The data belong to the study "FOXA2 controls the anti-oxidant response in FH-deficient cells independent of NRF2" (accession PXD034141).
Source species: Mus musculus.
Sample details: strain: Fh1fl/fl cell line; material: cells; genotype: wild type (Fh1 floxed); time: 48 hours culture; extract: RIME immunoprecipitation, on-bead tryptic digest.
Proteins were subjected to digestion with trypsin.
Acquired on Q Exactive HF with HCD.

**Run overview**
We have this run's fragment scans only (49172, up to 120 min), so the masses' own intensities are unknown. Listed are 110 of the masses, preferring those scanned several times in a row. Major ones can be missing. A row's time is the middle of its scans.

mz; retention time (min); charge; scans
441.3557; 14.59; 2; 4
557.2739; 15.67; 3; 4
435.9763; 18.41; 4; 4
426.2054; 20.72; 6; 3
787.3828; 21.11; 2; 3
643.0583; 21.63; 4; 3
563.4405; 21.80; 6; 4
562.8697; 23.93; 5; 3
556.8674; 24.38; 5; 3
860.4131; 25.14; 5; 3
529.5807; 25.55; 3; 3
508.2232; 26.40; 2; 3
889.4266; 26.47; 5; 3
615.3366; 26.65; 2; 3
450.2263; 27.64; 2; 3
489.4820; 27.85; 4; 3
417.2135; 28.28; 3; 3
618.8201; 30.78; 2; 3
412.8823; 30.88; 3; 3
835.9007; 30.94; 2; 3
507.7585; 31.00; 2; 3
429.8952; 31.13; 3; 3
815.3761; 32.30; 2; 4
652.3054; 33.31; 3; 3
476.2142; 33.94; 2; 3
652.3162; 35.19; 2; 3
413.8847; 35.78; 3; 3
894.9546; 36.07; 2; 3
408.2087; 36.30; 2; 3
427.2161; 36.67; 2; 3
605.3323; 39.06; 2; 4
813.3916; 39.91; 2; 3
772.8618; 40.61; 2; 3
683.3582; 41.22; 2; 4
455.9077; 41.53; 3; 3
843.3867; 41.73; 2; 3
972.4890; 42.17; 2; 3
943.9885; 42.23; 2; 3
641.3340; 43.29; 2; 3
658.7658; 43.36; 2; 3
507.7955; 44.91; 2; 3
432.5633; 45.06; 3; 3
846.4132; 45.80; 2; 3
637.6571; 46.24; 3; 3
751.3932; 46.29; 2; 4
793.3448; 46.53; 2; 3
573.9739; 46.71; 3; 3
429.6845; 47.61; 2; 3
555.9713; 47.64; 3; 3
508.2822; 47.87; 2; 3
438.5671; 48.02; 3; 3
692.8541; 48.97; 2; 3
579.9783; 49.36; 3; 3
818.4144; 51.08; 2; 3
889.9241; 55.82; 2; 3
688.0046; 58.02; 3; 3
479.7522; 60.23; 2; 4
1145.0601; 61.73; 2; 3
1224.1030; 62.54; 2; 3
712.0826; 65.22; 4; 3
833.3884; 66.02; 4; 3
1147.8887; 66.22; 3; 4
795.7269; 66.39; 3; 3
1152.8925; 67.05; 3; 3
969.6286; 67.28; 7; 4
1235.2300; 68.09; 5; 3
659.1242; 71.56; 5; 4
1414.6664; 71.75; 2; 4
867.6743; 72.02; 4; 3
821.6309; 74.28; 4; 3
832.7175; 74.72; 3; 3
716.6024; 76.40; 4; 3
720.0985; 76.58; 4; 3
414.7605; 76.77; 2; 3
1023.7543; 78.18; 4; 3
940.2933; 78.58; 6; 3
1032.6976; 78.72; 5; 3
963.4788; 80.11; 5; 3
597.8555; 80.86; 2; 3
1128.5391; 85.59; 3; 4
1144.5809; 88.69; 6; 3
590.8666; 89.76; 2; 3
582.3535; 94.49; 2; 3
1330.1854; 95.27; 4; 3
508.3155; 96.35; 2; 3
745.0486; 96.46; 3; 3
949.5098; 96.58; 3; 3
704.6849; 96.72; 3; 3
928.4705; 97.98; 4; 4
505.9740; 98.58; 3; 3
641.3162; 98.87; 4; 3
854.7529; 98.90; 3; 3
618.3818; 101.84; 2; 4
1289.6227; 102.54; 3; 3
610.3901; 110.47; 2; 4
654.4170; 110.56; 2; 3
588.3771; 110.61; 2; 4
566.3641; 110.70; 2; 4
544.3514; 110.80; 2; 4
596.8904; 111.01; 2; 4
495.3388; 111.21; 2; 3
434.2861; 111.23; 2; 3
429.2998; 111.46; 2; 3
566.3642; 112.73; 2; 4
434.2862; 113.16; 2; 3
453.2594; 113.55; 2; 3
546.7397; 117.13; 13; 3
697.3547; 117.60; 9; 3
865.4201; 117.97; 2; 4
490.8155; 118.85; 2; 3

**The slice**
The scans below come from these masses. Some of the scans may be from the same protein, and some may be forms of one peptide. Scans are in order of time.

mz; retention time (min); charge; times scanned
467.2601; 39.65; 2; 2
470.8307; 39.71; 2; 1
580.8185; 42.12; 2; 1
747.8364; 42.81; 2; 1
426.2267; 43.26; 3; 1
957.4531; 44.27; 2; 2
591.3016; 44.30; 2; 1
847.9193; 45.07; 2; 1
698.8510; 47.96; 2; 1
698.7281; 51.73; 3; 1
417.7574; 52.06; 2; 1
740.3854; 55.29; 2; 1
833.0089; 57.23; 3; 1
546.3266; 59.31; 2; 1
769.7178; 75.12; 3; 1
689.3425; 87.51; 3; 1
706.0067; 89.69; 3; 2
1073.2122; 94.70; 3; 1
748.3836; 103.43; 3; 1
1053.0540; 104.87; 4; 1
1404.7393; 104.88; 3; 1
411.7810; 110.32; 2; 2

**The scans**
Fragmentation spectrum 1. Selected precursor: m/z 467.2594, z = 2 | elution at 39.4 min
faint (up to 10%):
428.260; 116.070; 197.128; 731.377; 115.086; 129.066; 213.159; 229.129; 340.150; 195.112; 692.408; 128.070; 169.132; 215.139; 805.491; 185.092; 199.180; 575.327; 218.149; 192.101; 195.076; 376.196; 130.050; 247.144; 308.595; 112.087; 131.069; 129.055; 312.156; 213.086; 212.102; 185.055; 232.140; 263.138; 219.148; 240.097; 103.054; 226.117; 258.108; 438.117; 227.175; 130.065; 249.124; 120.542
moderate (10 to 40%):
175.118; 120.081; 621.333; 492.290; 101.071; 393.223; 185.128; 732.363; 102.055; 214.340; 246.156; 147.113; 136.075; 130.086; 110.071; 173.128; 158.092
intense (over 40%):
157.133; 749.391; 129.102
Best hit: AIQEVFAR
P(correct): 99%
From: Pericentrin (Pcnt, P48725)
Assignments: 101.07: Imm-Q | 102.06: Imm-E | 112.09: Imm-R-17 | 120.08: Imm-F | 157.13: a2 | 158.09: y1-17 | 175.12: y1 | 185.13: b2 | 219.15: VF-28 internal | 229.13: y2-17 | 240.10: QE-18 internal | 246.16: y2 | 247.14: VF internal | 258.11: QE internal | 376.20: y3-17 | 393.22: y3 | 492.29: y4 | 621.33: y5 | 731.38: y6-18 | 732.36: y6-17 | 749.39: y6

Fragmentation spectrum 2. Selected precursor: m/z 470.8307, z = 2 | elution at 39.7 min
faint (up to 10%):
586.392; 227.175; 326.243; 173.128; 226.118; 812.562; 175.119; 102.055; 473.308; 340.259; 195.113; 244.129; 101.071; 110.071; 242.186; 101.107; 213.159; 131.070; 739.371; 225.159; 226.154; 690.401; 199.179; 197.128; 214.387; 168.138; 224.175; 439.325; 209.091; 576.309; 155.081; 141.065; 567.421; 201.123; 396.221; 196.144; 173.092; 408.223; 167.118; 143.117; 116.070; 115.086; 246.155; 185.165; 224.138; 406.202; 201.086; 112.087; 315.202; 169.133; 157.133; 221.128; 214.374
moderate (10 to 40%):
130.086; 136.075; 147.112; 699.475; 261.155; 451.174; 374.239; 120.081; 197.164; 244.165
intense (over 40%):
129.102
Best hit: KLILVLNK
P(correct): 99%
From: Guanine nucleotide-binding protein-like 3 (Gnl3, Q8CI11)
Assignments: 101.11: a1 | 129.10: y1-18 | 130.09: y1-17 | 147.11: y1 | 224.18: b2-18 | 225.16: b2-17 | 242.19: b2 | 244.13: y2-17 | 261.16: y2 | 326.24: ILV internal | 340.26: LIL internal | 374.24: y3 | 439.33: LILV internal | 473.31: y4 | 567.42: b5 | 586.39: y5 | 699.48: y6 | 812.56: y7

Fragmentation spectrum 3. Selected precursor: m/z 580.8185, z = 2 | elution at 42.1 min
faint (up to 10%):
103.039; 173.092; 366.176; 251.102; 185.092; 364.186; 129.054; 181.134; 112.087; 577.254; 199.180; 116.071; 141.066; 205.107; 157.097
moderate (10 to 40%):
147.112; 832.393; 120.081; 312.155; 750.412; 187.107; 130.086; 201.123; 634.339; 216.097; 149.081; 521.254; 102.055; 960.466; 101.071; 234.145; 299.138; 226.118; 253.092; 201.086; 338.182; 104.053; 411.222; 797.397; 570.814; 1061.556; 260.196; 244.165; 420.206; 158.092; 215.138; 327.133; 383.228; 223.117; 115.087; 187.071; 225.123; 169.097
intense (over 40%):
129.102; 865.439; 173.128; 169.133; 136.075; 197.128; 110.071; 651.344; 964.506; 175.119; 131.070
Best hit: VPVDVAYK(+114.03)R
P(correct): 90%
From: Plectin (Plec, Q9QXS1)
Assignments: 112.09: Imm-R-17 | 136.08: Imm-Y | 158.09: y1-17 | 169.13: a2 | 175.12: y1 | 197.13: b2 | 312.16: PVD internal | 383.23: a4 | 411.22: b4 | 651.34: y4 | 750.41: y5 | 865.44: y6 | 964.51: y7 | 1061.56: y8

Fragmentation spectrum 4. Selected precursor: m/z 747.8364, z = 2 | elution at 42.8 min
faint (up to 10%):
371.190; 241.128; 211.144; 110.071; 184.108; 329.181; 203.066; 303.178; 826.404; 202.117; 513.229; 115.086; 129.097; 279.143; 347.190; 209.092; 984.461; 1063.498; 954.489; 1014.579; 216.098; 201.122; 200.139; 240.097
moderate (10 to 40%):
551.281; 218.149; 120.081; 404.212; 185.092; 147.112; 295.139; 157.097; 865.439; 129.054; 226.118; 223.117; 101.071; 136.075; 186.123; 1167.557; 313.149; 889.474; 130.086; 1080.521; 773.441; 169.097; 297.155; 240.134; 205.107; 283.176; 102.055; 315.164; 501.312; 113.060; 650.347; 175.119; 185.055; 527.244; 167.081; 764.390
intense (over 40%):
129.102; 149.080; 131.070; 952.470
Best hit: DDPSQSTNVFGEAK
P(correct): 75%
Assignments: 101.07: Imm-Q | 102.06: Imm-E | 120.08: Imm-F | 129.10: y1-18 | 130.09: y1-17 | 147.11: y1 | 200.14: y2-18 | 201.12: y2-17 | 203.07: a2 | 218.15: y2 | 295.14: PSQ-18 internal | 297.16: TNV-18 internal | 313.15: PSQ internal | 315.16: TNV internal | 329.18: y3-18 | 347.19: y3 | 404.21: y4 | 551.28: y5 | 650.35: y6 | 764.39: y7 | 865.44: y8 | 952.47: y9 | 1063.50: y10-17 | 1080.52: y10 | 1167.56: y11

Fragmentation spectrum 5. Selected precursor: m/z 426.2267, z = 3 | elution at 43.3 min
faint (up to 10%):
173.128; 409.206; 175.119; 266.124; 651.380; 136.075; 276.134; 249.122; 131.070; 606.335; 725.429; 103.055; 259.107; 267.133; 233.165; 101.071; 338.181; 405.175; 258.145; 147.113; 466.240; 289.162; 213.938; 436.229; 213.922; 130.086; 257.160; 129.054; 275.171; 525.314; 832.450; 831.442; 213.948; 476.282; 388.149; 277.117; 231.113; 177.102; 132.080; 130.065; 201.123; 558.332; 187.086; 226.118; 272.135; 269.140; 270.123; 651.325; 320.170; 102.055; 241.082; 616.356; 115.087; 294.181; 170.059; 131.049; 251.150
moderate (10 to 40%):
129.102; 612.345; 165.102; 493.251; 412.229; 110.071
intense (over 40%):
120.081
Best hit: FQEFLSIHQK
P(correct): 99%
From: Probable RNA-binding protein 19 (Rbm19, Q8R3C6)
Assignments: 101.07: Imm-Q | 102.06: Imm-E | 110.07: Imm-H | 120.08: Imm-F | 129.10: y1-18 | 130.09: y1-17 | 147.11: y1 | 173.13: LS-28 internal | 201.12: LS internal | 249.12: EF-28 internal | 251.15: IH internal | 257.16: y2-18 | 258.15: y2-17 | 259.11: b2-17 | 266.12: HQ internal | 275.17: y2 | 276.13: b2 | 277.12: EF internal | 320.17: SIH-18 internal | 338.18: SIH internal | 388.15: b3-17 | 405.18: b3 | 412.23: y3 | 466.24: SIHQ internal | 525.31: y4 | 612.35: y5 | 725.43: y6

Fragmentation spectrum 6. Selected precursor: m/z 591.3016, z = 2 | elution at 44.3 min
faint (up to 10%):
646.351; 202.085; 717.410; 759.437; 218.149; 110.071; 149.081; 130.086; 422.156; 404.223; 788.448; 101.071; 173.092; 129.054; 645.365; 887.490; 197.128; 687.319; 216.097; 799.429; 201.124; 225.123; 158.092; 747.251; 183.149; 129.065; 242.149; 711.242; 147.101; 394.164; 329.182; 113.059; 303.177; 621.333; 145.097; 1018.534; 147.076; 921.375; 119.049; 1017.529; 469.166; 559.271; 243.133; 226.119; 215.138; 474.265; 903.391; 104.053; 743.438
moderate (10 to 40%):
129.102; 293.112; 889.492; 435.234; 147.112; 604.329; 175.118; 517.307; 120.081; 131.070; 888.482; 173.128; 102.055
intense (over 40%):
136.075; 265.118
Best hit: YETALSQLEK
P(correct): 90%
From: ATP-dependent RNA helicase DDX51 (Ddx51, Q6P9R1)
Assignments: 101.07: Imm-Q | 102.06: Imm-E | 129.10: y1-18 | 130.09: y1-17 | 136.08: Imm-Y | 145.10: TA-28 internal | 147.11: y1 | 173.09: TA internal | 173.13: LS-28 internal | 201.12: LS internal | 215.14: LE-28 internal | 216.10: SQ internal | 225.12: LE-18 internal | 242.15: QL internal | 243.13: LE internal | 265.12: a2 | 293.11: b2 | 329.18: LSQ internal | 394.16: b3 | 604.33: y5 | 717.41: y6 | 788.45: y7 | 889.49: y8 | 1018.53: y9

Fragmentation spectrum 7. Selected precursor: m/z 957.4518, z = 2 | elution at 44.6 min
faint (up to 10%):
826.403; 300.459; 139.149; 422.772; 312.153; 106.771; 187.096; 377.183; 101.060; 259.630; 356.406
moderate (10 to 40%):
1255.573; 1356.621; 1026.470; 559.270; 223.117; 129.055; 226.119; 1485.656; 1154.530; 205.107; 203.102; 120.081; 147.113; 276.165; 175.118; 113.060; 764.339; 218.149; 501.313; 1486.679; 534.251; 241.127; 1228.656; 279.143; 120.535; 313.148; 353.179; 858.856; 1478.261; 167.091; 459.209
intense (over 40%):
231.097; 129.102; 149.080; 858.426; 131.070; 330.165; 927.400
Best hit: TEVVETTQVYTEEETR
P(correct): 99%
From: Plectin (Plec, Q9QXS1)
Assignments: 175.12: y1 | 203.10: a2 | 231.10: b2 | 276.17: y2 | 312.15: b3-18 | 330.17: b3 | 534.25: y4 | 764.34: y6 | 927.40: y7 | 1026.47: y8 | 1154.53: y9 | 1255.57: y10 | 1356.62: y11 | 1485.66: y12

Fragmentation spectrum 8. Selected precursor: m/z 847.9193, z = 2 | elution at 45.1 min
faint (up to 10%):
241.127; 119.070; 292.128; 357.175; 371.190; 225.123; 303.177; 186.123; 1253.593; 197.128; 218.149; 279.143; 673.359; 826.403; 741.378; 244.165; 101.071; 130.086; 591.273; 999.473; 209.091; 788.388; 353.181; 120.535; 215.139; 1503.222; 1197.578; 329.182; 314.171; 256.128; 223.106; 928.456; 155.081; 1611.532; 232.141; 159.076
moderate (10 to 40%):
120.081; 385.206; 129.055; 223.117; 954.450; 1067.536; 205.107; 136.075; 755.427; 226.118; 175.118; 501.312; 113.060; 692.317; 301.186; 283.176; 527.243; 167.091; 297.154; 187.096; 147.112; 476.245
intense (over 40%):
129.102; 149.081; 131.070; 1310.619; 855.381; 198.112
Best hit: AAK(+114.03)GGELVYTDTEAR
P(correct): 90%
From: Plectin (Plec, Q9QXS1)
Assignments: 136.08: Imm-Y | 175.12: y1 | 357.18: K(+114.03)GG internal | 371.19: b7(2+) | 385.21: b3 | 476.25: y4 | 591.27: y5 | 692.32: y6 | 741.38: b7 | 855.38: y7 | 954.45: y8 | 1067.54: y9 | 1253.59: y11 | 1310.62: y12

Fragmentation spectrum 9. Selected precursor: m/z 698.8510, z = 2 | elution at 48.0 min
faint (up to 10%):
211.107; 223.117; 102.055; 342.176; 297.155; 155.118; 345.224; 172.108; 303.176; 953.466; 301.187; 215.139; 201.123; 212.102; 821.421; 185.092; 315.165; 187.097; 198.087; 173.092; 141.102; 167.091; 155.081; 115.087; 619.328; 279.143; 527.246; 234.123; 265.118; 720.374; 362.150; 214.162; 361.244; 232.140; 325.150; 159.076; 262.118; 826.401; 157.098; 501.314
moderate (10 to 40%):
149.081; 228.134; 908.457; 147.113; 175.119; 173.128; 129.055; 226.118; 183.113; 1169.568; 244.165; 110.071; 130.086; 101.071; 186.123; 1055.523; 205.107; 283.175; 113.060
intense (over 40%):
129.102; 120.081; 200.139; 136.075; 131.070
Best hit: NLNFSTTEETLK
P(correct): 99%
From: Probable RNA-binding protein 19 (Rbm19, Q8R3C6)
Assignments: 102.06: Imm-E | 120.08: Imm-F | 129.10: y1-18 | 130.09: y1-17 | 147.11: y1 | 200.14: a2 | 211.11: b2-17 | 228.13: b2 | 325.15: b3-17 | 342.18: b3 | 361.24: y3 | 619.33: y5 | 720.37: y6 | 821.42: y7 | 908.46: y8 | 1055.52: y9 | 1169.57: y10

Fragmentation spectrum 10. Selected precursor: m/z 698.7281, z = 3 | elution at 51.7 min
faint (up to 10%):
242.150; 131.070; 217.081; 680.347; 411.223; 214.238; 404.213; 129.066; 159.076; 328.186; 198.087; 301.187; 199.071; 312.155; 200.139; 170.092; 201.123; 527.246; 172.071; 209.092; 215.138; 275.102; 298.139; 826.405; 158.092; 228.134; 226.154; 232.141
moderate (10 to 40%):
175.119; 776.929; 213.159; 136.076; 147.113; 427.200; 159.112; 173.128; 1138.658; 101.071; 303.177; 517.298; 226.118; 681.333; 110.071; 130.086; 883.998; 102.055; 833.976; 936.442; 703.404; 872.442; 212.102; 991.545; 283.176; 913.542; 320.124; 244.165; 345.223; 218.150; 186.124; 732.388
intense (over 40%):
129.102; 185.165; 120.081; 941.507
Best hit: IVDTLGNSRPGAPLTSVQIR
P(correct): 90%
From: Protein NEDD1 (Nedd1, P33215)
Assignments: 101.07: Imm-Q | 158.09: y1-17 | 175.12: y1 | 185.17: a2 | 213.16: b2 | 226.12: PGA internal | 328.19: b3 | 411.22: b4-18 | 703.40: y6 | 776.93: y15(2+) | 884.00: y17(2+) | 913.54: y8 | 941.51: y18(2+) | 1138.66: y11

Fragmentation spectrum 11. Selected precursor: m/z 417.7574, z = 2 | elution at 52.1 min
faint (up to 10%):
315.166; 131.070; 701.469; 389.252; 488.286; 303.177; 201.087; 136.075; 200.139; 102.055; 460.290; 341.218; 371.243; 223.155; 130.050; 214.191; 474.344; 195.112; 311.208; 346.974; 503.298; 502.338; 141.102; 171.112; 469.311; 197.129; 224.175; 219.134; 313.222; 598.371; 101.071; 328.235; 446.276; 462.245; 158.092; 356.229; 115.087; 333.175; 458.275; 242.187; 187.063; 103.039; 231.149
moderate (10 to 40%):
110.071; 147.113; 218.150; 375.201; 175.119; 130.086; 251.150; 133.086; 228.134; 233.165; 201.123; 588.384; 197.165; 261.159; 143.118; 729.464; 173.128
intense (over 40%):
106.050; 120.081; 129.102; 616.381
Best hit: KLFIGGLS
P(correct): 95%
From: Heterogeneous nuclear ribonucleoproteins A2/B1 (Hnrnpa2b1, O88569) (or a close relative)
Assignments: 106.05: y1 | 120.08: Imm-F | 201.12: y2-18 | 214.19: a2 | 219.13: y2 | 224.18: b2-18 | 228.13: IGG internal | 242.19: b2 | 315.17: y4-18 | 333.18: y4 | 341.22: IGGL internal | 356.23: b7-18(2+) | 371.24: b3-18 | 375.20: FIGG internal | 389.25: b3 | 474.34: a4 | 502.34: b4 | 588.38: a6 | 598.37: b6-18 | 616.38: b6 | 701.47: a7 | 729.46: b7

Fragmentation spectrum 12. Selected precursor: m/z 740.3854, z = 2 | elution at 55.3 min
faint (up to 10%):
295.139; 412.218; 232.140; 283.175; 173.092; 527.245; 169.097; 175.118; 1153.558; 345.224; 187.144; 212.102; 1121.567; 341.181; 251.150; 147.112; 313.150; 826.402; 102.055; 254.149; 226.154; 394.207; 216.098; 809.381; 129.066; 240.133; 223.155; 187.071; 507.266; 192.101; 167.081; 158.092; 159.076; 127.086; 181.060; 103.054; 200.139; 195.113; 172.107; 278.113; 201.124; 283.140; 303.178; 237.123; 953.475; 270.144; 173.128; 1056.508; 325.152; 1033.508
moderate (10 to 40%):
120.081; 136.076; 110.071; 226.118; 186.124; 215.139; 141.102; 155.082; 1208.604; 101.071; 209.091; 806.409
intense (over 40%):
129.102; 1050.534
Best hit: ATVSAPFGK(+114.03)FQGR
P(correct): 90%
From: Plectin (Plec, Q9QXS1)
Assignments: 101.07: Imm-Q | 120.08: Imm-F | 155.08: b2-18 | 158.09: y1-17 | 173.09: b2 | 175.12: y1 | 232.14: y2 | 254.15: b3-18 | 341.18: b4-18 | 412.22: b5-18 | 507.27: y4 | 806.41: y6 | 953.48: y7 | 1033.51: y8-17 | 1050.53: y8 | 1121.57: y9 | 1208.60: y10

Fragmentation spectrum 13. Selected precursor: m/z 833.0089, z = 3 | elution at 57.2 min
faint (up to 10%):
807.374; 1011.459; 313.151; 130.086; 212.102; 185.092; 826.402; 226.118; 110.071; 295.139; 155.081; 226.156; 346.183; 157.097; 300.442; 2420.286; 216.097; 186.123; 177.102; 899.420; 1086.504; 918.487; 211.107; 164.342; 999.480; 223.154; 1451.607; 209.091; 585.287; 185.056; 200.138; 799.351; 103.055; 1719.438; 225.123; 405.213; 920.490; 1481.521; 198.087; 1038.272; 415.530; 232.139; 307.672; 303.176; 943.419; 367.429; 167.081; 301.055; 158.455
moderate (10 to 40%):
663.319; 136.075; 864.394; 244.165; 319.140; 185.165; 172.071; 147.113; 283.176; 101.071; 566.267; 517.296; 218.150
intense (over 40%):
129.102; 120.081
Best hit: GFGDGYN(+0.98)GYGGGPGGGNFGGSPGYGGGR via the M+1 peak
P(correct): 45%
Alternative assignments: GFGDGYN(+0.98)GYGGGPGGGN(+0.98)FGGSPGYGGGR [30%]; GFGDGYNGYGGGPGGGN(+0.98)FGGSPGYGGGR via the M+1 peak [10%]
From: Heterogeneous nuclear ribonucleoproteins A2/B1 (Hnrnpa2b1, O88569)
Assignments for the leading candidate: 120.08: Imm-F | 136.08: Imm-Y | 172.07: GGG internal | 177.10: a2 | 212.10: GGP internal | 232.14: y2 | 319.14: GNF internal | 346.18: y4 | 566.27: y6 | 663.32: y7 | 807.37: y9 | 864.39: y10 | 1011.46: y11

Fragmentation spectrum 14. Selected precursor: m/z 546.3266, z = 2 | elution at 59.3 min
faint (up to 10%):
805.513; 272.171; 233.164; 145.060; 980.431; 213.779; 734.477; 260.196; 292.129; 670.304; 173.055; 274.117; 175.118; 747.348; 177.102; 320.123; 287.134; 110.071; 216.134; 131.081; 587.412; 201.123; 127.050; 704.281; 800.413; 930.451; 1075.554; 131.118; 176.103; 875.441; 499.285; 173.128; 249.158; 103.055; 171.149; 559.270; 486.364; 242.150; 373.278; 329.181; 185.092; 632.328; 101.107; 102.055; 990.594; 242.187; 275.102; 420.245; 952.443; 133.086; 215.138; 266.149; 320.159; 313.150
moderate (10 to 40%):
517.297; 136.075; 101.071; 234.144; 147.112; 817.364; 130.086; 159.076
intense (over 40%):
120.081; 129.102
Best hit: TGQAFTLLLK
P(correct): 99%
From: ATP-dependent RNA helicase DDX51 (Ddx51, Q6P9R1)
Assignments: 101.07: Imm-Q | 101.11: Imm-K | 120.08: Imm-F | 129.10: y1-18 | 130.09: y1-17 | 131.08: a2 | 147.11: y1 | 159.08: b2 | 242.19: y2-18 | 260.20: y2 | 287.13: b3 | 320.16: AFT internal | 373.28: y3 | 486.36: y4 | 587.41: y5 | 734.48: y6 | 805.51: y7 | 990.59: y9

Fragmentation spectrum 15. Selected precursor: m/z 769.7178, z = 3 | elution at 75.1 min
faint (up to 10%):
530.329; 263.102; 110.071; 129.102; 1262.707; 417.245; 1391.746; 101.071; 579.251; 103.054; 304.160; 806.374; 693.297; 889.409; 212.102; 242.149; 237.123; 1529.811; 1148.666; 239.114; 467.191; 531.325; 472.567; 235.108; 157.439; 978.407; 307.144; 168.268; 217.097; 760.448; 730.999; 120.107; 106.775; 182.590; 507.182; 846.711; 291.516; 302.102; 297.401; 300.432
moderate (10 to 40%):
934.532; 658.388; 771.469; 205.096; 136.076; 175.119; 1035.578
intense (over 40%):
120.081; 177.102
Best hit: GFFDPNTHENLTYLQLLER
P(correct): 99%
From: Plectin (Plec, Q9QXS1) (or a close relative)
Assignments: 101.07: Imm-Q | 110.07: Imm-H | 120.08: Imm-F | 136.08: Imm-Y | 175.12: y1 | 177.10: a2 | 205.10: b2 | 212.10: PN internal | 235.11: FD-28 internal | 239.11: TH internal | 242.15: LQ internal | 263.10: FD internal | 304.16: y2 | 417.25: y3 | 467.19: b4 | 530.33: y4 | 579.25: PNTHE internal | 658.39: y5 | 693.30: PNTHEN internal | 771.47: y6 | 889.41: b15(2+) | 934.53: y7 | 1035.58: y8 | 1148.67: y9 | 1262.71: y10 | 1391.75: y11

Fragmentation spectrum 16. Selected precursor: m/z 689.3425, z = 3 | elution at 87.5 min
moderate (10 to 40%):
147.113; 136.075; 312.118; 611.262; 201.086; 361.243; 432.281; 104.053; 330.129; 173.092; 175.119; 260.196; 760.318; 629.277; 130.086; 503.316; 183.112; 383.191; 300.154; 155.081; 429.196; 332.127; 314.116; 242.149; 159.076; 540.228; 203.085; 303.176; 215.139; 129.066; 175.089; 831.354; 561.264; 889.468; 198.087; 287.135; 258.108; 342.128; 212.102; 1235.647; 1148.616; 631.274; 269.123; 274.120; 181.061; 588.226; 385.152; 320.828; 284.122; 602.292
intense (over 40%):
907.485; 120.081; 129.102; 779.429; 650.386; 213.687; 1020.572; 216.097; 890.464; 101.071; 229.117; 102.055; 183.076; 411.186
Best hit: EAEVEAMASQIQEFAATLK
P(correct): 99%
From: Pericentrin (Pcnt, P48725)
Assignments: 101.07: Imm-Q | 102.06: a1 | 104.05: Imm-M | 120.08: Imm-F | 129.10: y1-18 | 130.09: y1-17 | 147.11: y1 | 159.08: AS internal | 173.09: a2 | 175.09: AM-28 internal | 183.08: b2-18 | 198.09: SQ-18 internal | 201.09: b2 | 203.09: AM internal | 215.14: TL internal | 216.10: SQ internal | 229.12: EV internal | 242.15: QI internal | 258.11: QE internal | 260.20: y2 | 269.12: ASQ-18 internal | 274.12: AMA internal | 287.14: ASQ internal | 300.15: AEV internal | 312.12: b3-18 | 314.12: EAM-18 internal | 330.13: b3 | 332.13: EAM internal | 361.24: y3 | 411.19: b4-18 | 429.20: b4 | 432.28: y4 | 503.32: y5 | 540.23: b5-18 | 611.26: b6-18 | 629.28: b6 | 650.39: y6 | 760.32: b7 | 779.43: y7 | 831.35: b8 | 889.47: y8-18 | 890.46: y8-17 | 907.49: y8 | 1020.57: y9

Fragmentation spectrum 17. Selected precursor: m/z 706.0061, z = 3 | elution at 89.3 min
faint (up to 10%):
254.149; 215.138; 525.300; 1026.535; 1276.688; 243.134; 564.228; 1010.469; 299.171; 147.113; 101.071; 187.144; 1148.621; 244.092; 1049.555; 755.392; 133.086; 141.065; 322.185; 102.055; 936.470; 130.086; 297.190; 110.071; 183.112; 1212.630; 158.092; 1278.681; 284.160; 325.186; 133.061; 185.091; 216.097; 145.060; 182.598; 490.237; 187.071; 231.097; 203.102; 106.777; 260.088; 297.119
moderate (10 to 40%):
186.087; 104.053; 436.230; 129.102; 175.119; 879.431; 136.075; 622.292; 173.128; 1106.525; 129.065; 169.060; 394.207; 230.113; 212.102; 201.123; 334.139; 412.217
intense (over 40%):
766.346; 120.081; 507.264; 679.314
Best hit: AGTLSITEFADMLSGN(+0.98)AGGFR
P(correct): 99%
From: Plectin (Plec, Q9QXS1)
Assignments: 101.07: a2 | 102.06: Imm-E | 104.05: Imm-M | 120.08: Imm-F | 129.07: b2 | 145.06: SG internal | 158.09: y1-17 | 173.13: LS-28 internal | 175.12: y1 | 183.11: LS-18 internal | 186.09: AGG internal | 187.07: AD internal | 187.14: TL-28 internal | 201.12: LS internal | 203.10: TE-28 internal | 212.10: b3-18 | 215.14: TL internal | 230.11: b3 | 231.10: TE internal | 244.09: GN(+0.98)A internal | 260.09: SGN(+0.98) internal | 322.19: y2 | 325.19: b4-18 | 334.14: FAD internal | 412.22: b5-18 | 436.23: y4 | 490.24: y5-17 | 507.26: y5 | 525.30: b6-18 | 622.29: y6 | 679.31: y7 | 755.39: b8-18 | 766.35: y8 | 879.43: y9 | 1010.47: y10 | 1106.53: b11

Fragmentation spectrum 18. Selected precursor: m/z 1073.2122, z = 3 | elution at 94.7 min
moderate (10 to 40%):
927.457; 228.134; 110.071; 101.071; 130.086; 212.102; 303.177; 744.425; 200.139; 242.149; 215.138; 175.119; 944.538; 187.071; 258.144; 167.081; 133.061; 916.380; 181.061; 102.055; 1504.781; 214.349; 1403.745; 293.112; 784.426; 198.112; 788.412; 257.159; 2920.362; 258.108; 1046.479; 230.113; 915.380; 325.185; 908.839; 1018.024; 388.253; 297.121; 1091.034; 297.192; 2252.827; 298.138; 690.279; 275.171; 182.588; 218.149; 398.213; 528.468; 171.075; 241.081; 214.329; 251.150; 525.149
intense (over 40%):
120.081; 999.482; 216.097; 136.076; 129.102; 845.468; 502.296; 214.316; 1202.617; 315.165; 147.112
Best hit: SQVMDEATALQLQEGLTSIEEVTK(+114.04)NLQK
P(correct): 40%
From: Plectin (Plec, Q9QXS1), if the peptide is right
Assignments: 101.07: Imm-Q | 102.06: Imm-E | 129.10: y1-18 | 130.09: y1-17 | 147.11: y1 | 216.10: b2 | 257.16: y2-18 | 258.14: y2-17 | 275.17: y2 | 298.14: b3-17 | 315.17: b3 | 388.25: y3 | 502.30: y4 | 690.28: b6 | 744.43: y5 | 845.47: y6 | 915.38: b9-18 | 916.38: b9-17 | 944.54: y7 | 1046.48: b10 | 1202.62: y9

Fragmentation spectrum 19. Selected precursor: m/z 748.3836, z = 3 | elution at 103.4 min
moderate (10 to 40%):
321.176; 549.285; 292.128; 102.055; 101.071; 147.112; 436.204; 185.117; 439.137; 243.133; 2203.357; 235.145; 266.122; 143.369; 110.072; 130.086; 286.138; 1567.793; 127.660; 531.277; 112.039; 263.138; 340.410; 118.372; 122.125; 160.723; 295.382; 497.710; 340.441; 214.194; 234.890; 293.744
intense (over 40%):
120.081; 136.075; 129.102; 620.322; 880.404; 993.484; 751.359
Best hit: VYQSLSTAVEGLLEMALDSSK via the M+2 peak
P(correct): 90%
From: Pericentrin (Pcnt, P48725)
Assignments: 101.07: Imm-Q | 102.06: Imm-E | 129.10: y1-18 | 130.09: y1-17 | 136.08: Imm-Y | 147.11: y1 | 235.15: a2 | 243.13: LE internal | 263.14: b2 | 286.14: VEG internal | 292.13: YQ internal | 321.18: y3 | 436.20: y4 | 531.28: y5-18 | 549.29: y5 | 620.32: y6 | 751.36: y7 | 880.40: y8 | 993.48: y9

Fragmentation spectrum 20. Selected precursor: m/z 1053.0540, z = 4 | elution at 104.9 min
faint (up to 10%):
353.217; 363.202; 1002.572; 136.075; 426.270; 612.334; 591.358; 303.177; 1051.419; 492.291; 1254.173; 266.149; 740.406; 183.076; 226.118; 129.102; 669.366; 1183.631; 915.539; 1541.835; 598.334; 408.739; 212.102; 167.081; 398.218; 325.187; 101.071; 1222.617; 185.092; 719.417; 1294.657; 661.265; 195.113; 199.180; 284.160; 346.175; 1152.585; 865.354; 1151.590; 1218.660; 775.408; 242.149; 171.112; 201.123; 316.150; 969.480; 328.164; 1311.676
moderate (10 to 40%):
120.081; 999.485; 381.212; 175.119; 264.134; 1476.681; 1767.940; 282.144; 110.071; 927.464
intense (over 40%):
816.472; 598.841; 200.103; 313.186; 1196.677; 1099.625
Best hit: AQLLGEGFTDESLDLLAASLFLHPEPFTPPSVPQVGFLR
P(correct): 99%
From: Nucleolar protein 6 (Nol6, Q8R5K4)
Assignments: 101.07: Imm-Q | 110.07: Imm-H | 120.08: Imm-F | 167.08: PS-18 internal | 171.11: LG internal | 175.12: y1 | 183.08: b2-17 | 185.09: PS internal | 195.11: PP internal | 200.10: b2 | 201.12: SL internal | 226.12: PQ internal | 242.15: QL internal | 264.13: PPS-18 internal | 266.15: PSV-18 internal | 282.14: PPS internal | 284.16: PSV internal | 313.19: b3 | 316.15: SLD internal | 325.19: VPQ internal | 328.16: PFT-18 internal | 346.18: PFT internal | 381.21: PPSV internal | 398.22: FLH internal | 408.74: y7(2+) | 426.27: b4 | 492.29: y4 | 591.36: y5 | 598.84: y11(2+) | 612.33: b6 | 719.42: y6 | 816.47: y7 | 915.54: y8 | 1002.57: y9 | 1099.63: y10 | 1196.68: y11 | 1218.66: y22(2+) | 1254.17: y23(2+) | 1476.68: b14 | 1541.84: y14 | 1767.94: y16

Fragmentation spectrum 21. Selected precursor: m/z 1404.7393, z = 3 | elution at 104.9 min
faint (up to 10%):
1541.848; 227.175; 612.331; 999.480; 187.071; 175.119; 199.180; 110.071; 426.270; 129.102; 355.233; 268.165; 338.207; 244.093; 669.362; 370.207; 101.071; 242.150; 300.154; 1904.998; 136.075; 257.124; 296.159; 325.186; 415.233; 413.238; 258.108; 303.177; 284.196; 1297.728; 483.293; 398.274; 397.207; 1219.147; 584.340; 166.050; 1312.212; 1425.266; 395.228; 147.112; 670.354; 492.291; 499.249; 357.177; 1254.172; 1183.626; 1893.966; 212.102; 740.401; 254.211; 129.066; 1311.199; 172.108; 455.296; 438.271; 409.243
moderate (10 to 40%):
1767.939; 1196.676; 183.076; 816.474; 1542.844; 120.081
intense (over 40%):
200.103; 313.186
Best hit: AQLLGEGFTDESLDLLAASLFLHPEPFTPPSVPQVGFLR via the M+3 peak
P(correct): 90%
From: Nucleolar protein 6 (Nol6, Q8R5K4)
Assignments: 101.07: Imm-Q | 110.07: Imm-H | 120.08: Imm-F | 172.11: a2 | 175.12: y1 | 183.08: b2-17 | 187.07: GE internal | 199.18: LL-28 internal | 200.10: b2 | 227.18: LL internal | 242.15: QL internal | 244.09: GEG internal | 284.20: LLG internal | 296.16: b3-17 | 300.15: LGE internal | 313.19: b3 | 325.19: VPQ internal | 355.23: QLL internal | 357.18: LGEG internal | 398.27: a4 | 409.24: b4-17 | 413.24: LLGE internal | 426.27: b4 | 455.30: a5 | 483.29: b5 | 492.29: y4 | 584.34: a6 | 612.33: b6 | 669.36: b7 | 816.47: y7 | 1196.68: y11 | 1254.17: y23(2+) | 1297.73: y12 | 1541.85: y14 | 1542.84: y14 M+1 | 1767.94: y16 | 1905.00: y17

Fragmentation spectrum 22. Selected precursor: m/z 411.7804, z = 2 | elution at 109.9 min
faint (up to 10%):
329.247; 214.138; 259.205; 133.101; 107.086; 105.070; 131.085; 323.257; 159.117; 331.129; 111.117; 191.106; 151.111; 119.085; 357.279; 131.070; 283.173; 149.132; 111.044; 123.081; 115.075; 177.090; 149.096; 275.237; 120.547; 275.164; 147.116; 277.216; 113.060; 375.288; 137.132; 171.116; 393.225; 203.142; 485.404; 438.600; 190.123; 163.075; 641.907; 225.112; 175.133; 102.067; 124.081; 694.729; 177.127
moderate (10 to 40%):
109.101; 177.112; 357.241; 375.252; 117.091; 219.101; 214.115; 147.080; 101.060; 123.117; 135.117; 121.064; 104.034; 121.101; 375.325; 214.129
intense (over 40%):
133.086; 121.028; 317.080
Best hit: unassigned

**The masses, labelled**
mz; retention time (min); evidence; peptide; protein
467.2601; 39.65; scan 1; AIQEVFAR; Pcnt
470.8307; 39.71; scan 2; KLILVLNK; Gnl3
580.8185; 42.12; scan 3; VPVDVAYK(+114.03)R; Plec
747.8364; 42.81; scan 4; DDPSQSTNVFGEAK (uncertain); -
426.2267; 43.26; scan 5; FQEFLSIHQK; Rbm19
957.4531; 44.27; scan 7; TEVVETTQVYTEEETR; Plec
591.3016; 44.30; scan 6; YETALSQLEK; Ddx51
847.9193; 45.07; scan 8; AAK(+114.03)GGELVYTDTEAR; Plec
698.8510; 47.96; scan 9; NLNFSTTEETLK; Rbm19
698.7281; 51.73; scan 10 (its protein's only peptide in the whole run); IVDTLGNSRPGAPLTSVQIR; Nedd1 (rests on one peptide)
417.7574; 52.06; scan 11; KLFIGGLS; Hnrnpa2b1 (or a close relative)
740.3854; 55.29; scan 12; ATVSAPFGK(+114.03)FQGR; Plec
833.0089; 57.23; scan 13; GFGDGYN(+0.98)GYGGGPGGGNFGGSPGYGGGR via the M+1 peak (uncertain); Hnrnpa2b1
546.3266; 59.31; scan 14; TGQAFTLLLK; Ddx51
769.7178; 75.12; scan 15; GFFDPNTHENLTYLQLLER; Plec (or a close relative)
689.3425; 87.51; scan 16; EAEVEAMASQIQEFAATLK; Pcnt
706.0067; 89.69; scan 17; AGTLSITEFADMLSGN(+0.98)AGGFR; Plec
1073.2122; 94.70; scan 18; SQVMDEATALQLQEGLTSIEEVTK(+114.04)NLQK (only a guess); Plec, if the peptide is right
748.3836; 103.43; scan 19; VYQSLSTAVEGLLEMALDSSK via the M+2 peak; Pcnt
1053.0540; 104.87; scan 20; AQLLGEGFTDESLDLLAASLFLHPEPFTPPSVPQVGFLR; Nol6
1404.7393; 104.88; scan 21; AQLLGEGFTDESLDLLAASLFLHPEPFTPPSVPQVGFLR via the M+3 peak; Nol6
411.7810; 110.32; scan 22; not assigned; -

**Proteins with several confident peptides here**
- Scans 1, 16 and 19: 3 peptides of Pericentrin (Pcnt, P48725). These scans cover residues 1036-1056, 1571-1589 and 2100-2107 of its 2898 residues.
- Scans 3, 7, 8, 12, 15 and 17: 6 peptides of Plectin (Plec, Q9QXS1). These scans cover residues 2968-2976, 2996-3014, 3032-3046, 3052-3064, 3693-3708 and 4368-4388 of its 4691 residues. 1 of the peptides could also come from a close relative. Scan 18 may belong here too.
- Scans 5 and 9: 2 peptides of Probable RNA-binding protein 19 (Rbm19, Q8R3C6). These scans cover residues 132-141 and 728-739 of its 952 residues.
- Scans 6 and 14: 2 peptides of ATP-dependent RNA helicase DDX51 (Ddx51, Q6P9R1). These scans cover residues 575-584 and 619-628 of its 639 residues.
- Scans 11 and 13: 2 peptides of Heterogeneous nuclear ribonucleoproteins A2/B1 (Hnrnpa2b1, O88569). These scans cover residues 22-29 and 239-266 of its 353 residues. 1 of the peptides could also come from a close relative.